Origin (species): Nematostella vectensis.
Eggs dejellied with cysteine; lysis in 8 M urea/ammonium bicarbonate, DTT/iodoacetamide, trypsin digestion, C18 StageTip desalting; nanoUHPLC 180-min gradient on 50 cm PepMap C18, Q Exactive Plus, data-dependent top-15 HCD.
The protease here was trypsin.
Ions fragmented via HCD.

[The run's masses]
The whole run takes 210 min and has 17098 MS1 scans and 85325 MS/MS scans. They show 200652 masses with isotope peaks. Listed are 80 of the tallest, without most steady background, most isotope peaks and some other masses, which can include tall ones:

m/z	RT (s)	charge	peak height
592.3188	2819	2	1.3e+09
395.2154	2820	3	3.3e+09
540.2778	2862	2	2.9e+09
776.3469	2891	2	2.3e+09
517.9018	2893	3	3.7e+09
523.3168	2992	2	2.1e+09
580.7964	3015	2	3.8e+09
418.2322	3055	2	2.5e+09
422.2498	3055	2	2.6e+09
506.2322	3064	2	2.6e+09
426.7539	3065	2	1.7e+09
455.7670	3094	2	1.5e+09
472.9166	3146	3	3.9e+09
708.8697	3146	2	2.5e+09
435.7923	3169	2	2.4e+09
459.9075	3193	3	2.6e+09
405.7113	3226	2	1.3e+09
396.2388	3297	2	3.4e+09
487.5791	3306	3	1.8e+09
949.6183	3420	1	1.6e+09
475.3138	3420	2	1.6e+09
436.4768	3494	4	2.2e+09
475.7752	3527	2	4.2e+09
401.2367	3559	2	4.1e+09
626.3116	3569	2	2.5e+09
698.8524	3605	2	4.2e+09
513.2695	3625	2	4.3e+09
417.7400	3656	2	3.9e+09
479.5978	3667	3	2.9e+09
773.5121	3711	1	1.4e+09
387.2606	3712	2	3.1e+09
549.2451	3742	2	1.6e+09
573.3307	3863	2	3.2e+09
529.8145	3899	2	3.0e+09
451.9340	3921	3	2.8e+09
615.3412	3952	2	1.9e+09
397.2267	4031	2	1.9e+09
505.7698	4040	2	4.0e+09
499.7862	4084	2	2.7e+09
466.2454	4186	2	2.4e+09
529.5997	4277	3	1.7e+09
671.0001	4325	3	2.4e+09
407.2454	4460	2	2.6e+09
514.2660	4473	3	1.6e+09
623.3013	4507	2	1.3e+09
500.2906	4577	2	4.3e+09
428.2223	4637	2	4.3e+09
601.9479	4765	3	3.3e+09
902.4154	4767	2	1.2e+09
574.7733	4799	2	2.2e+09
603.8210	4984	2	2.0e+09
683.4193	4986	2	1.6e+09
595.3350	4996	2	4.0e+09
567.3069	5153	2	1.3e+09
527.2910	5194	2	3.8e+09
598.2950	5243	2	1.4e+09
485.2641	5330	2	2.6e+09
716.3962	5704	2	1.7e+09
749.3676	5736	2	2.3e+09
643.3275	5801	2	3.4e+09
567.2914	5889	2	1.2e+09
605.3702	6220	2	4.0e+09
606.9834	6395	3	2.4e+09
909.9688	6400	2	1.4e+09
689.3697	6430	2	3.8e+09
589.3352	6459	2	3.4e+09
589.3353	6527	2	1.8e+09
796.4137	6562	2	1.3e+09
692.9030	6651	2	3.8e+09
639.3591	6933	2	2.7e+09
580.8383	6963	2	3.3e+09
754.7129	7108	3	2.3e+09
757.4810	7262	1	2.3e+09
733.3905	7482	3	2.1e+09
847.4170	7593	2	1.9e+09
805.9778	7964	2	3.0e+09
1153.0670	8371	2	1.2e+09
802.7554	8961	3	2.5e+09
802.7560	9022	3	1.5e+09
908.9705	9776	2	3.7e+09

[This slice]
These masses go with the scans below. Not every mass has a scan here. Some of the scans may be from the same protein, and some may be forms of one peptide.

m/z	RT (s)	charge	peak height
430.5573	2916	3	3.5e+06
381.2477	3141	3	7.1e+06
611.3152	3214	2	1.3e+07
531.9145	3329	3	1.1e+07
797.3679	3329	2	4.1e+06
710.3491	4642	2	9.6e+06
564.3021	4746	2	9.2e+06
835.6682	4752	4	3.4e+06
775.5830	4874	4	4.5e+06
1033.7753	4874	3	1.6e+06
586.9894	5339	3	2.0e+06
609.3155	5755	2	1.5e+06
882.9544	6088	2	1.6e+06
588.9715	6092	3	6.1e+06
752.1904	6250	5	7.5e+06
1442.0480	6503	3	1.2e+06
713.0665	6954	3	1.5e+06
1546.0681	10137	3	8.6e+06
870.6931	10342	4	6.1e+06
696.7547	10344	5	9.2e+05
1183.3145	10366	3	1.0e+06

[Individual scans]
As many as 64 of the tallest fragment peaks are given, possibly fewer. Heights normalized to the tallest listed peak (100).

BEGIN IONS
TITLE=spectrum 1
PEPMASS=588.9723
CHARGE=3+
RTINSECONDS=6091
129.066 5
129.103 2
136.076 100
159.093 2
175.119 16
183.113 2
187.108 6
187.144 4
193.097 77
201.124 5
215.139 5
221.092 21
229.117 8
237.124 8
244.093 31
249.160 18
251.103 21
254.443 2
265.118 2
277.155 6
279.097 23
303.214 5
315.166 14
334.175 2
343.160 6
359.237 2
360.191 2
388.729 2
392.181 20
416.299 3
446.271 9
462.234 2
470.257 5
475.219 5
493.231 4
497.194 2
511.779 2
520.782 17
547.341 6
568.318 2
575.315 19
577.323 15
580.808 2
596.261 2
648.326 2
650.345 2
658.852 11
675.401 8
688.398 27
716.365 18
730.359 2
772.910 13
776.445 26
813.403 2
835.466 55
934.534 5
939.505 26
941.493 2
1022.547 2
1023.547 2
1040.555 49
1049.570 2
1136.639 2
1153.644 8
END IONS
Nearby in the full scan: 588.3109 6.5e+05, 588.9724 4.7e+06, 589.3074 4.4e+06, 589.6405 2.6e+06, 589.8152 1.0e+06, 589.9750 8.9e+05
Sequence: GYIDYITYTQMLKR
Assignment confidence: very strong
Ion assignments: 175.119 is y1; 303.214 is y2; 416.299 is y3; 547.341 is y4; 675.401 is y5; 776.445 is y6; 388.729 is y6²⁺; 939.505 is y7; 470.257 is y7²⁺; 1040.555 is y8; 520.782 is y8²⁺; 1153.644 is y9; 577.323 is y9²⁺; 658.852 is y10²⁺; 716.365 is y11²⁺; 772.910 is y12²⁺; 221.092 is b2; 334.175 is b3; 1022.547 is y8-H2O; 511.779 is y8-H2O²⁺; 568.318 is y9-H2O²⁺; 650.345 is y10-NH3²⁺; 193.097 is a2; 187.144 is internal IT-CO; 201.124 is internal ID-CO; 215.139 is internal IT; 229.117 is internal ID; 237.124 is internal TY-CO; 249.160 is internal YI-CO; 251.103 is internal DY-CO; 265.118 is internal TY; 277.155 is internal YI; 279.097 is internal DY; 392.181 is internal YID; 493.231 is internal DYIT; 136.076 is Imm-Y; 1023.547 is y8-H2O iso1
Further peaks fit a co-eluting peptide: GADVFLESLAR (2+), giving 129.066 is b2; 244.093 is b3; 343.160 is b4; 359.237 is y3; 446.271 is y4; 575.315 is y5; 688.398 is y6; 835.466 is y7; 934.534 is y8

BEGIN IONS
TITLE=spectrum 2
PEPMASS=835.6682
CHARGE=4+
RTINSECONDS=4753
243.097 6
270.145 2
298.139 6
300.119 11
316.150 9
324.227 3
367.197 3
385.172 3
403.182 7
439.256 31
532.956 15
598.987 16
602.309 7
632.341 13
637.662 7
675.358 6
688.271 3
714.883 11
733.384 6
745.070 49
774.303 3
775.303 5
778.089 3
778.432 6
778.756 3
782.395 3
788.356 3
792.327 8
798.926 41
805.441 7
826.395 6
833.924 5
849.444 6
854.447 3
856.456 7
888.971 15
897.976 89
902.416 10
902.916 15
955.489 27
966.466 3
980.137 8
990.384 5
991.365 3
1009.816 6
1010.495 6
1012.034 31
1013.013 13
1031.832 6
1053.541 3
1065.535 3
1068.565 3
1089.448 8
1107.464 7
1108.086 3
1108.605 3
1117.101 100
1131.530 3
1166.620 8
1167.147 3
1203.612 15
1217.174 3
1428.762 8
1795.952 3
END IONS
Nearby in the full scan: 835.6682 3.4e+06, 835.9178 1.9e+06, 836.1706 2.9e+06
Sequence: SDISSGNMDTVPIIDPTPAPKPSYPSRPAGSGK
Assignment confidence: strong
Ion assignments: 856.456 is y9; 1203.612 is y12; 602.309 is y12²⁺; 1428.762 is y14; 714.883 is y14²⁺; 798.926 is y16²⁺; 532.956 is y16³⁺; 849.444 is y17²⁺; 897.976 is y18²⁺; 598.987 is y18³⁺; 955.489 is y19²⁺; 1012.034 is y20²⁺; 1068.565 is y21²⁺; 1117.101 is y22²⁺; 745.070 is y22³⁺; 778.089 is y23³⁺; 1217.174 is y24²⁺; 316.150 is b3; 403.182 is b4; 792.327 is b8; 1107.464 is b11; 888.971 is y18-H2O²⁺; 1108.086 is y22-H2O²⁺; 298.139 is b3-H2O; 385.172 is b4-H2O; 774.303 is b8-H2O; 990.384 is b10-H2O; 991.365 is b10-NH3; 1089.448 is b11-H2O; 270.145 is internal TPA; 324.227 is internal PII; 367.197 is internal PTPA; 439.256 is internal PIID

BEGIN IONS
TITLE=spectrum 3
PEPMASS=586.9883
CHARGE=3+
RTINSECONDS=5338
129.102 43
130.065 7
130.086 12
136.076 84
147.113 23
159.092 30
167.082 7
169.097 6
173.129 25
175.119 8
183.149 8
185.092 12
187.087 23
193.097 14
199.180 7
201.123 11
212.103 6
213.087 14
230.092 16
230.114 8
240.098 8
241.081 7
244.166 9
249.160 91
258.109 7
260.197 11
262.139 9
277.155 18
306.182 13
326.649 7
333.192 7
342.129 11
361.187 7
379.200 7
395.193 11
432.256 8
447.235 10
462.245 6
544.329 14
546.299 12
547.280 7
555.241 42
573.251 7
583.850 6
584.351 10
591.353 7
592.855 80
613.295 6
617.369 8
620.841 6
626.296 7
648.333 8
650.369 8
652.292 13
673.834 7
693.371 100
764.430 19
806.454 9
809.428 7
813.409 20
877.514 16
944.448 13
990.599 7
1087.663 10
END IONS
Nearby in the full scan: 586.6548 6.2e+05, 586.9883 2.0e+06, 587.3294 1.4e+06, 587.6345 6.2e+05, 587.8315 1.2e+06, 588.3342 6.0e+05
Sequence: QETVDPPLLFNKLDK isolated at M+2
Assignment confidence: very strong
Ion assignments: 147.113 is y1; 262.139 is y2; 764.430 is y6; 877.514 is y7; 990.599 is y8; 544.329 is y9²⁺; 592.855 is y10²⁺; 650.369 is y11²⁺; 258.109 is b2; 573.251 is b5; 129.102 is y1-H2O; 130.086 is y1-NH3; 583.850 is y10-H2O²⁺; 240.098 is b2-H2O; 241.081 is b2-NH3; 342.129 is b3-NH3; 555.241 is b5-H2O; 652.292 is b6-H2O; 230.114 is a2; 584.351 is y10-H2O²⁺ iso1

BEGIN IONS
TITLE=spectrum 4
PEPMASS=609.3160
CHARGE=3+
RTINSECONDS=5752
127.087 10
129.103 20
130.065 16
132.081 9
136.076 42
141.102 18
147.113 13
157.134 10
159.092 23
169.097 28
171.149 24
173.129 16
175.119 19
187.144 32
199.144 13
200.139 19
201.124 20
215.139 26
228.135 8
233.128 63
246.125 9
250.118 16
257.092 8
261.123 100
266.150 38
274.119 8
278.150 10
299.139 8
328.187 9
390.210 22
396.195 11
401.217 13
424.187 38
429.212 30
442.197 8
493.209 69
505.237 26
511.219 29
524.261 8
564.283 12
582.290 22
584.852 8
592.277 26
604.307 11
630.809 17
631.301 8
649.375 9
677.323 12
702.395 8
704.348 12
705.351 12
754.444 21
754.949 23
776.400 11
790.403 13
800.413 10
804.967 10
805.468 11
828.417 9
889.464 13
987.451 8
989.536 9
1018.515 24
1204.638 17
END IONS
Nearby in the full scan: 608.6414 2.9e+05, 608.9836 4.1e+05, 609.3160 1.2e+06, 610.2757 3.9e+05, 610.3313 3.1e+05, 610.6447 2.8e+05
Sequence: WSPIHPALFATVDGTGR isolated at M+1
Assignment confidence: strong
Ion assignments: 175.119 is y1; 390.210 is y4; 505.237 is y5; 604.307 is y6; 705.351 is y7; 1204.638 is y12; 274.119 is b2; 246.125 is a2; 159.092 is Imm-W

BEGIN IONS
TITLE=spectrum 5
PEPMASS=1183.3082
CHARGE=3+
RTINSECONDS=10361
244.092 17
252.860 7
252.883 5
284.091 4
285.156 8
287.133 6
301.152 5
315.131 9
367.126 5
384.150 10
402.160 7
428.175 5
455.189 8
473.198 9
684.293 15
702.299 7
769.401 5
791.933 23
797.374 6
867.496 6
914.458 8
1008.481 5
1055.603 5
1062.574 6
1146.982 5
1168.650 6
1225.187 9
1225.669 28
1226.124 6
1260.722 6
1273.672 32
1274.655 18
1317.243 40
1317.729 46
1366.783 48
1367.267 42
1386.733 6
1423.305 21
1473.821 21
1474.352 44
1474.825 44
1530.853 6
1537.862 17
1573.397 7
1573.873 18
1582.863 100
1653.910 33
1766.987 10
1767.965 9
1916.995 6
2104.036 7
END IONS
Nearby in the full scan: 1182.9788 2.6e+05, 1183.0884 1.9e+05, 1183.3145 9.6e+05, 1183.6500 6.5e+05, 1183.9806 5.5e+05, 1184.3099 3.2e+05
Sequence: GADASAQTLVNALQ(+0.98)VLEVLAPVIPDKLQEMAVSR
Assignment confidence: moderate
Other contenders: GADASAQTLVNALQVLEVLAPVIPDKLQEMAVSR isolated at M+1 - very weak
Ion assignments (top candidate): 1273.672 is y11; 1386.733 is y12; 1582.863 is y14; 791.933 is y14²⁺; 1653.910 is y15; 1766.987 is y16; 1168.650 is y21²⁺; 1225.187 is y22²⁺; 1260.722 is y23²⁺; 1317.729 is y24²⁺; 1367.267 is y25²⁺; 1474.352 is y27²⁺; 1573.873 is y29²⁺; 244.092 is b3; 315.131 is b4; 402.160 is b5; 473.198 is b6; 702.299 is b8; 914.458 is b10; 384.150 is b5-H2O; 455.189 is b6-H2O; 684.293 is b8-H2O; 797.374 is b9-H2O; 287.133 is a4; 285.156 is internal VNA; 301.152 is internal AQT

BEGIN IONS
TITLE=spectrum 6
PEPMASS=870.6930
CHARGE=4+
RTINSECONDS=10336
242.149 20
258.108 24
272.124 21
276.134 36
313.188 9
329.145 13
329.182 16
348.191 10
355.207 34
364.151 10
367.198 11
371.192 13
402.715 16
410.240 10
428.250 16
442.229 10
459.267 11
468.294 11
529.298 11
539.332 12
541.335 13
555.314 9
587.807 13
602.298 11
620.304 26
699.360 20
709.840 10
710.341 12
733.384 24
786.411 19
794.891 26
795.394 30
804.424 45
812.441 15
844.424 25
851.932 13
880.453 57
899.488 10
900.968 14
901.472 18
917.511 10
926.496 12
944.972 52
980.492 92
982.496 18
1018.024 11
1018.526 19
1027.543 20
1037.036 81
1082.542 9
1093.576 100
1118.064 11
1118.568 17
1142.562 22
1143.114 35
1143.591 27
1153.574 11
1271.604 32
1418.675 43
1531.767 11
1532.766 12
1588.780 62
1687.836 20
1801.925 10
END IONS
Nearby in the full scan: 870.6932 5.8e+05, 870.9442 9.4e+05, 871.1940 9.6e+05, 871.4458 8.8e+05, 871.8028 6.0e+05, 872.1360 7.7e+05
Sequence: FQSSAVLALQEAAEAYLVGLFEDTNLC(+57.02)AIHAK
Assignment confidence: very strong
Ion assignments: 355.207 is y3; 468.294 is y4; 539.332 is y5; 699.360 is y6; 812.441 is y7; 926.496 is y8; 1027.543 is y9; 1142.562 is y10; 1271.604 is y11; 1418.675 is y12; 709.840 is y12²⁺; 1531.767 is y13; 1588.780 is y14; 794.891 is y14²⁺; 1687.836 is y15; 844.424 is y15²⁺; 900.968 is y16²⁺; 982.496 is y17²⁺; 1018.024 is y18²⁺; 1082.542 is y19²⁺; 1118.064 is y20²⁺; 1153.574 is y21²⁺; 276.134 is b2; 620.304 is b6; 733.384 is b7; 804.424 is b8; 917.511 is b9; 602.298 is b6-H2O; 786.411 is b8-H2O; 899.488 is b9-H2O; 242.149 is internal LQ; 258.108 is internal QE; 272.124 is internal EAA; 313.188 is internal ALQ; 329.145 is internal QEA; 329.182 is internal TNL; 348.191 is internal AYL; 364.151 is internal EAY; 371.192 is internal LQE; 442.229 is internal ALQE; 710.341 is y12²⁺ iso1; 795.394 is y14²⁺ iso1; 901.472 is y16²⁺ iso1; 1018.526 is y18²⁺ iso1; 1118.568 is y20²⁺ iso1; 1532.766 is y13 iso1

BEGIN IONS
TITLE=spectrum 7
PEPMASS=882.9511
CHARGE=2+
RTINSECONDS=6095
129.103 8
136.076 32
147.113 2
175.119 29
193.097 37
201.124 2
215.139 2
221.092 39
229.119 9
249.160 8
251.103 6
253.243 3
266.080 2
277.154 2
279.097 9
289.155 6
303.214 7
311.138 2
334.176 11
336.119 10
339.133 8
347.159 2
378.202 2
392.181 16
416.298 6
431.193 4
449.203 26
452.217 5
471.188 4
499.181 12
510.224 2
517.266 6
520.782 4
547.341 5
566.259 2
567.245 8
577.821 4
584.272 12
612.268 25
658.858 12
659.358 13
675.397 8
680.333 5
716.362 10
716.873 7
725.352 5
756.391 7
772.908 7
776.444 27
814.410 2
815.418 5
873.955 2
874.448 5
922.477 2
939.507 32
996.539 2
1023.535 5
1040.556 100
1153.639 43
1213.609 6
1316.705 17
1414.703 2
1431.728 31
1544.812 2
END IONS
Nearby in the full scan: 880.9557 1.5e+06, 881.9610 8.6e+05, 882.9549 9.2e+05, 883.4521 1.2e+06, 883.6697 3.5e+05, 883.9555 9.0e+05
Same neutral mass as scan 1, in a different charge state and at about the same time. Recurring here: that scan's y6, y7, y8, y8²⁺, y9, y10²⁺, y11²⁺ and y12²⁺.
Sequence: GYIDYITYTQMLKR
Assignment confidence: very strong
Ion assignments: 175.119 is y1; 303.214 is y2; 416.298 is y3; 547.341 is y4; 675.397 is y5; 776.444 is y6; 939.507 is y7; 1040.556 is y8; 520.782 is y8²⁺; 1153.639 is y9; 1316.705 is y10; 658.858 is y10²⁺; 1431.728 is y11; 716.362 is y11²⁺; 1544.812 is y12; 772.908 is y12²⁺; 221.092 is b2; 334.176 is b3; 449.203 is b4; 612.268 is b5; 725.352 is b6; 922.477 is y7-NH3; 1023.535 is y8-NH3; 1414.703 is y11-NH3; 431.193 is b4-H2O; 193.097 is a2; 584.272 is a5; 873.955 is parent-H2O²⁺; 201.124 is internal ID-CO; 215.139 is internal IT; 229.119 is internal ID; 249.160 is internal YI-CO; 251.103 is internal DY-CO; 277.154 is internal YI; 279.097 is internal DY; 378.202 is internal YIT; 392.181 is internal YID; 136.076 is Imm-Y; 659.358 is y10²⁺ iso1

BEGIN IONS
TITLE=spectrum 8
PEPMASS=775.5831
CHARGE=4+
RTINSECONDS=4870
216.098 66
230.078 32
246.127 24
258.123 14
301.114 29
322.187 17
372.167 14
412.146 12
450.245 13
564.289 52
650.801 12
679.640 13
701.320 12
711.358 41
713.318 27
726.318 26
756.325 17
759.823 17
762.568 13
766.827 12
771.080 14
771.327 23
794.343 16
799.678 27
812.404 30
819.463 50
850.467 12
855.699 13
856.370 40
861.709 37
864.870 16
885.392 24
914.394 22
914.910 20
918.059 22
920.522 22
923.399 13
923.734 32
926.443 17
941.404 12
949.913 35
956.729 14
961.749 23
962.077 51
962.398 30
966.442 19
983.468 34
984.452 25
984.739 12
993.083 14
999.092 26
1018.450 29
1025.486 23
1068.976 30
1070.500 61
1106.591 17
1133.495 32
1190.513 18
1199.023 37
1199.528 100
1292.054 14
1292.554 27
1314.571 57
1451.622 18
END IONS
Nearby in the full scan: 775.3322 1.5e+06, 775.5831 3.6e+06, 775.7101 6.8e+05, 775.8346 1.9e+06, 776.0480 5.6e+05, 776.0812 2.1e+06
Sequence: NTDNAWMETHAVNYHDESGNTFNQFR isolated at M+1
Assignment confidence: strong
Ion assignments: 322.187 is y2; 450.245 is y3; 564.289 is y4; 711.358 is y5; 812.404 is y6; 926.443 is y7; 983.468 is y8; 1070.500 is y9; 1199.528 is y10; 1314.571 is y11; 1451.622 is y12; 726.318 is y12²⁺; 864.870 is y14²⁺; 914.394 is y15²⁺; 949.913 is y16²⁺; 1018.450 is y17²⁺; 1068.976 is y18²⁺; 1133.495 is y19²⁺; 1199.023 is y20²⁺; 799.678 is y20³⁺; 1292.054 is y21²⁺; 861.709 is y21³⁺; 885.392 is y22³⁺; 923.399 is y23³⁺; 961.749 is y24³⁺; 216.098 is b2; 966.442 is y8-NH3; 941.404 is y16-NH3²⁺; 1190.513 is y20-NH3²⁺; 771.080 is parent-NH3⁴⁺; 230.078 is internal DN; 258.123 is internal AW; 301.114 is internal DNA; 372.167 is internal NAW; 771.327 is parent-NH3⁴⁺ iso1; 923.734 is y23³⁺ iso1; 962.077 is y24³⁺ iso1; 1292.554 is y21²⁺ iso1

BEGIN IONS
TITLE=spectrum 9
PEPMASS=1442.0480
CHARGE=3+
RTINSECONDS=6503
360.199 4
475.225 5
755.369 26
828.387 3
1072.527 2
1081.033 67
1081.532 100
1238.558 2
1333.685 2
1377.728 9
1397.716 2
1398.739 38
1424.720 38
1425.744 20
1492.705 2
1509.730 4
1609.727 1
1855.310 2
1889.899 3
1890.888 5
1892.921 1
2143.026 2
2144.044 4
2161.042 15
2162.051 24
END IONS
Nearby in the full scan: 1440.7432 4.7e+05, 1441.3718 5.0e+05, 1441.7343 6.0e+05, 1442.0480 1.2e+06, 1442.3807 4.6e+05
Sequence: no peptide assigned

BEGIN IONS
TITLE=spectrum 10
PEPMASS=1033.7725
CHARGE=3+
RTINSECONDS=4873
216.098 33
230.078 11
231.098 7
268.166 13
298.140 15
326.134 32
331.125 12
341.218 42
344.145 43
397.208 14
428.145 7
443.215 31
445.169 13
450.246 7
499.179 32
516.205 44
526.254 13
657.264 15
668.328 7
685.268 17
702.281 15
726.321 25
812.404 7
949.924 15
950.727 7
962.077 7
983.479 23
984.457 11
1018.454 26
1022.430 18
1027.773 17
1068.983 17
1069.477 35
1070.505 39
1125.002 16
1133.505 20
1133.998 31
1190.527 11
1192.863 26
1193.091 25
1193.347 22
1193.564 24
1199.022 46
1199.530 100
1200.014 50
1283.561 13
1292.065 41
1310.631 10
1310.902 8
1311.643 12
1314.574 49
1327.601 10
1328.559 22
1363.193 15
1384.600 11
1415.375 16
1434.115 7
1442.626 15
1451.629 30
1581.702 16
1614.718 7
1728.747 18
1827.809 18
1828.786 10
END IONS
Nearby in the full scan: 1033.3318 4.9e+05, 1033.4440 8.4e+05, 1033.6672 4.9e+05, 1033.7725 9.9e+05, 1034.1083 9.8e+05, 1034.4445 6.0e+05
Sequence: NTDNAWMETHAVNYHDESGNTFNQFR isolated at M+1
Assignment confidence: very strong
Ion assignments: 450.246 is y3; 812.404 is y6; 983.479 is y8; 1070.505 is y9; 1199.530 is y10; 1314.574 is y11; 1451.629 is y12; 726.321 is y12²⁺; 1614.718 is y13; 1728.747 is y14; 1827.809 is y15; 949.924 is y16²⁺; 1018.454 is y17²⁺; 1068.983 is y18²⁺; 1133.505 is y19²⁺; 1199.022 is y20²⁺; 1292.065 is y21²⁺; 1327.601 is y22²⁺; 1384.600 is y23²⁺; 216.098 is b2; 331.125 is b3; 445.169 is b4; 516.205 is b5; 702.281 is b6; 1125.002 is y19-NH3²⁺; 1190.527 is y20-NH3²⁺; 1283.561 is y21-NH3²⁺; 428.145 is b4-NH3; 499.179 is b5-NH3; 685.268 is b6-NH3; 1027.773 is parent-NH3³⁺; 230.078 is internal DN; 231.098 is internal ET; 1069.477 is y18²⁺ iso1; 1133.998 is y19²⁺ iso1

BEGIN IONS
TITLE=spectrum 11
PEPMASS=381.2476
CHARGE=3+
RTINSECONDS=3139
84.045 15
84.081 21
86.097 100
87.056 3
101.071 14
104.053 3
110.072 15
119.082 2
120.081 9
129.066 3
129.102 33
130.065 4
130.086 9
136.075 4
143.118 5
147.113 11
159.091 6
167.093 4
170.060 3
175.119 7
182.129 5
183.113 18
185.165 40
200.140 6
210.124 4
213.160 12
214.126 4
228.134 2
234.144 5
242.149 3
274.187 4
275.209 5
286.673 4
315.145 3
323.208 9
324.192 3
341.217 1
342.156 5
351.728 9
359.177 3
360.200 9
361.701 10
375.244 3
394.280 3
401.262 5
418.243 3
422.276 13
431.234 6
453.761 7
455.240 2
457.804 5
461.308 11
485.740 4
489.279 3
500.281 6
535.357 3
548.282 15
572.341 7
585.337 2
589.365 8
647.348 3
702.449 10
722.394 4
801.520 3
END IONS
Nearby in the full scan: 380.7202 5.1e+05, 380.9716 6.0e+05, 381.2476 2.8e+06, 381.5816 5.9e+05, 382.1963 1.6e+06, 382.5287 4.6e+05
Sequence: no confident match

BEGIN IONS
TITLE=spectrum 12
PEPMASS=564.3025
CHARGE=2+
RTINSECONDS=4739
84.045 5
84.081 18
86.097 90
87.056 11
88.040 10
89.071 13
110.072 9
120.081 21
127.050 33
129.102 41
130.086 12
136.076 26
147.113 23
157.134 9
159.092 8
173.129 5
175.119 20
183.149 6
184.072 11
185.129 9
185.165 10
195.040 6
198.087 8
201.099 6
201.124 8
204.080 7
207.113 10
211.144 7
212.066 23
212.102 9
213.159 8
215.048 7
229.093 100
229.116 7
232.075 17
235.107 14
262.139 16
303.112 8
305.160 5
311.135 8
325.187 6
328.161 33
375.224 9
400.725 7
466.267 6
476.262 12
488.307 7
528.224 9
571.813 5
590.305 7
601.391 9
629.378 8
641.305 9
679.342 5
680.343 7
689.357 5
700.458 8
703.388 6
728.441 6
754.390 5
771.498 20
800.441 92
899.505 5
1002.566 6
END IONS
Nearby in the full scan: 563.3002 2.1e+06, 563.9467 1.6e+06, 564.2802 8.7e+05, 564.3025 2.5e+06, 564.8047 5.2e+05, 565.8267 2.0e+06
Sequence: NNVPLNPFGR
Assignment confidence: very strong
Ion assignments: 175.119 is y1; 476.262 is y4; 590.305 is y5; 703.388 is y6; 800.441 is y7; 400.725 is y7²⁺; 899.505 is y8; 229.093 is b2; 328.161 is b3; 212.066 is b2-NH3; 311.135 is b3-NH3; 87.056 is a1; 201.099 is a2; 183.149 is internal PL-CO; 211.144 is internal PL; 212.102 is internal NP; 325.187 is internal PLN; 86.097 is Imm-L/I; 120.081 is Imm-F

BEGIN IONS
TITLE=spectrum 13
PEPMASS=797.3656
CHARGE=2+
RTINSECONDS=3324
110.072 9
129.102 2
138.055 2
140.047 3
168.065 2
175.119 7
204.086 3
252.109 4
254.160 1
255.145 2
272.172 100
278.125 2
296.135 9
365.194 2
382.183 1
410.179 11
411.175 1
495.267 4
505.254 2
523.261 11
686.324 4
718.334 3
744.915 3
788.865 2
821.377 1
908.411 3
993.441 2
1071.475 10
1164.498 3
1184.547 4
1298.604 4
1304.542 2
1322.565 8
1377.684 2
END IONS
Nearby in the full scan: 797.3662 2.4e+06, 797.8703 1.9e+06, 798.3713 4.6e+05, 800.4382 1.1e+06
Sequence: TGHNIYSGYVDDPR
Assignment confidence: very strong
Ion assignments: 175.119 is y1; 272.172 is y2; 821.377 is y7; 908.411 is y8; 1071.475 is y9; 1184.547 is y10; 1298.604 is y11; 718.334 is y12²⁺; 296.135 is b3; 410.179 is b4; 523.261 is b5; 686.324 is b6; 993.441 is b9; 1322.565 is b12; 254.160 is y2-H2O; 255.145 is y2-NH3; 278.125 is b3-H2O; 505.254 is b5-H2O; 1304.542 is b12-H2O; 382.183 is a4; 495.267 is a5; 252.109 is internal HN; 365.194 is internal HNI; 110.072 is Imm-H

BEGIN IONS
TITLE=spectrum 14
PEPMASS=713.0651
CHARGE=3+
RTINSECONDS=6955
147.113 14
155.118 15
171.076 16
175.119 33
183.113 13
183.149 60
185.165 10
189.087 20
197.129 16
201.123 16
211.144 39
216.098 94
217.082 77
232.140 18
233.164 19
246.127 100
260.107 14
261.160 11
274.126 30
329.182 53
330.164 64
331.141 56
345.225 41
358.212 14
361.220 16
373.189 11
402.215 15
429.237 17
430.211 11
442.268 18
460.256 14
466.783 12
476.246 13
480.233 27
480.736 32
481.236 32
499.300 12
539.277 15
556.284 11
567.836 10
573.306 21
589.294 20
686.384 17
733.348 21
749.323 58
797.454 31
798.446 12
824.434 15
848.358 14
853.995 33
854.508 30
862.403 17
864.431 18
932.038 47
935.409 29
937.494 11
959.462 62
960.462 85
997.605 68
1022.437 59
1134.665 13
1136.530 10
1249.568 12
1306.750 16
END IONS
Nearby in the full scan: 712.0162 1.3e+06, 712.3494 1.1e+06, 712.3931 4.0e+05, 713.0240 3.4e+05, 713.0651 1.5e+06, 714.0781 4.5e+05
Sequence: C(+57.02)LGVLSTVATHPSLLAIVER isolated at M+1
Assignment confidence: strong
Ion assignments: 175.119 is y1; 997.605 is y9; 1134.665 is y10; 567.836 is y10²⁺; 1306.750 is y12; 797.454 is y15²⁺; 853.995 is y16²⁺; 932.038 is y18²⁺; 274.126 is b2; 331.141 is b3; 430.211 is b4; 442.268 is y8-NH3²⁺; 246.127 is a2; 402.215 is a4

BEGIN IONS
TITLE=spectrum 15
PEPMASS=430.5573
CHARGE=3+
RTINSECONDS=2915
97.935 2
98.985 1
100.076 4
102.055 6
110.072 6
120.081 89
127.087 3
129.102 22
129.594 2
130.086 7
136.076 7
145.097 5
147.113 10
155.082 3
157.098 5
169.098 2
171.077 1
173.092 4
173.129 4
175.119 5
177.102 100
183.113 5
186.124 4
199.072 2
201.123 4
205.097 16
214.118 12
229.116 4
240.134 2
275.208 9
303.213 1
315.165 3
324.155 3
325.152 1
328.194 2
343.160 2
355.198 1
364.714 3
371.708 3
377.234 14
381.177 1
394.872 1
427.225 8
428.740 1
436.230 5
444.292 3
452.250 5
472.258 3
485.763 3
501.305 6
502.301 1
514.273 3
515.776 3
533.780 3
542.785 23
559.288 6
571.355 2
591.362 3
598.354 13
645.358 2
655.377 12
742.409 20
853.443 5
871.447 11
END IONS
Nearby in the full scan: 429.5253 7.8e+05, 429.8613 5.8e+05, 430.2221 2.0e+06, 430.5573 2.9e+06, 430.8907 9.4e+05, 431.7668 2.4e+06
Sequence: ATSSSGAHFVVAR
Assignment confidence: strong
Ion assignments: 175.119 is y1; 444.292 is y4; 591.362 is y5; 364.714 is y6²⁺; 428.740 is y8²⁺; 472.258 is y9²⁺; 515.776 is y10²⁺; 559.288 is y11²⁺; 173.092 is b2; 328.194 is y3-NH3; 155.082 is b2-H2O; 145.097 is a2; 110.072 is Imm-H; 120.081 is Imm-F
Further peaks fit a co-eluting peptide: GFGGVESGPPEKK (3+), giving 147.113 is y1; 205.097 is b2; 275.208 is y2; 501.305 is y4; 598.354 is y5; 655.377 is y6; 742.409 is y7; 871.447 is y8

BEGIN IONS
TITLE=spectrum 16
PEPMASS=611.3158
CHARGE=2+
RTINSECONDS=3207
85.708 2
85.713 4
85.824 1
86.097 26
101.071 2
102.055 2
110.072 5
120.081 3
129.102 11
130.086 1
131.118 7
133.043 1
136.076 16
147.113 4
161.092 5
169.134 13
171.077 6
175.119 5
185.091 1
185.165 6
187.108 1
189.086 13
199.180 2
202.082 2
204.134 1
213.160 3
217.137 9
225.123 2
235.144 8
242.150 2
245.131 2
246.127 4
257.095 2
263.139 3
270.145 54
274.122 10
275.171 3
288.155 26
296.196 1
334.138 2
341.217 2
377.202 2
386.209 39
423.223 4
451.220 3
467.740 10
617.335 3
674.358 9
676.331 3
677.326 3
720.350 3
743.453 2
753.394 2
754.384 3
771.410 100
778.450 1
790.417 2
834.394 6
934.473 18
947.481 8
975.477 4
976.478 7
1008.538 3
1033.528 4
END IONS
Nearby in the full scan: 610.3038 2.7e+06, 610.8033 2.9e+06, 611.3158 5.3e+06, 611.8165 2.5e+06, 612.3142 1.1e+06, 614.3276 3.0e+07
Sequence: TSVYPGSNLQR
Assignment confidence: very strong
Ion assignments: 175.119 is y1; 617.335 is y5; 674.358 is y6; 771.410 is y7; 386.209 is y7²⁺; 934.473 is y8; 467.740 is y8²⁺; 189.086 is b2; 288.155 is b3; 451.220 is b4; 753.394 is y7-H2O; 754.384 is y7-NH3; 377.202 is y7-H2O²⁺; 171.077 is b2-H2O; 270.145 is b3-H2O; 161.092 is a2; 423.223 is a4; 187.108 is internal SV; 202.082 is internal SN; 235.144 is internal VY-CO; 242.150 is internal LQ; 263.139 is internal VY; 86.097 is Imm-L/I; 101.071 is Imm-Q; 136.076 is Imm-Y

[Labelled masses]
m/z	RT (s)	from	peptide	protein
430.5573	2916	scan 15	ATSSSGAHFVVAR	SCP domain-containing protein (A7RHM8)
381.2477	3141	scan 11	not assigned	-
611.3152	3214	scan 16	TSVYPGSNLQR	Nudix hydrolase domain-containing protein (A7SXK7)
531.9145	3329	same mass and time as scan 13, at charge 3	TGHNIYSGYVDDPR	Nudix hydrolase domain-containing protein (A7SXK7)
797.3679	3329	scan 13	TGHNIYSGYVDDPR	Nudix hydrolase domain-containing protein (A7SXK7)
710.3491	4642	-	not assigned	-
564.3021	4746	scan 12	NNVPLNPFGR	Nudix hydrolase domain-containing protein (A7SXK7)
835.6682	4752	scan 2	SDISSGNMDTVPIIDPTPAPKPSYPSRPAGSGK	Coatomer subunit delta (A7SRJ1)
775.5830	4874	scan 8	NTDNAWMETHAVNYHDESGNTFNQFR isolated at M+1	Nudix hydrolase domain-containing protein (A7SXK7)
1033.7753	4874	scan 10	NTDNAWMETHAVNYHDESGNTFNQFR isolated at M+1	Nudix hydrolase domain-containing protein (A7SXK7)
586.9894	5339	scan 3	QETVDPPLLFNKLDK isolated at M+2	Nudix hydrolase domain-containing protein (A7SXK7)
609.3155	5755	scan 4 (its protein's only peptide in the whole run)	WSPIHPALFATVDGTGR isolated at M+1	Cytoplasmic dynein 1 intermediate chain 2 (A7RI29) (rests on one peptide)
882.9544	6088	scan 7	GYIDYITYTQMLKR	EF-hand domain-containing protein (A7RUX1)
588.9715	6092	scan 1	GYIDYITYTQMLKR	EF-hand domain-containing protein (A7RUX1)
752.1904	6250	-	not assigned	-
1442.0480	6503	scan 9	not assigned	-
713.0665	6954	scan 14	C(+57.02)LGVLSTVATHPSLLAIVER isolated at M+1	TATA-binding protein-associated factor 172 (A7SE43)
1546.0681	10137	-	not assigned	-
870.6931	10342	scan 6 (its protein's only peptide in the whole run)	FQSSAVLALQEAAEAYLVGLFEDTNLC(+57.02)AIHAK	Core Histone H2A/H2B/H3 domain-containing protein (A7RJG4) (rests on one peptide)
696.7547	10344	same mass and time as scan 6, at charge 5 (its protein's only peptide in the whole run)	FQSSAVLALQEAAEAYLVGLFEDTNLC(+57.02)AIHAK	Core Histone H2A/H2B/H3 domain-containing protein (A7RJG4) (rests on one peptide)
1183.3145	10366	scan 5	GADASAQTLVNALQ(+0.98)VLEVLAPVIPDKLQEMAVSR (uncertain)	TATA-binding protein-associated factor 172 (A7SE43)

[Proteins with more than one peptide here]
- Scans 3, 8, 10, 12, 13 and 16: 5 peptides of Nudix hydrolase domain-containing protein (NEMVEDRAFT_v1g136849, A7SXK7). These scans cover residues 8-18, 58-72, 89-98 and 202-241 of its 281 residues.
- Scans 5 and 14: 2 peptides of TATA-binding protein-associated factor 172 (NEMVEDRAFT_v1g169525, A7SE43). These scans cover residues 1090-1123 and 1145-1164 of its 1872 residues.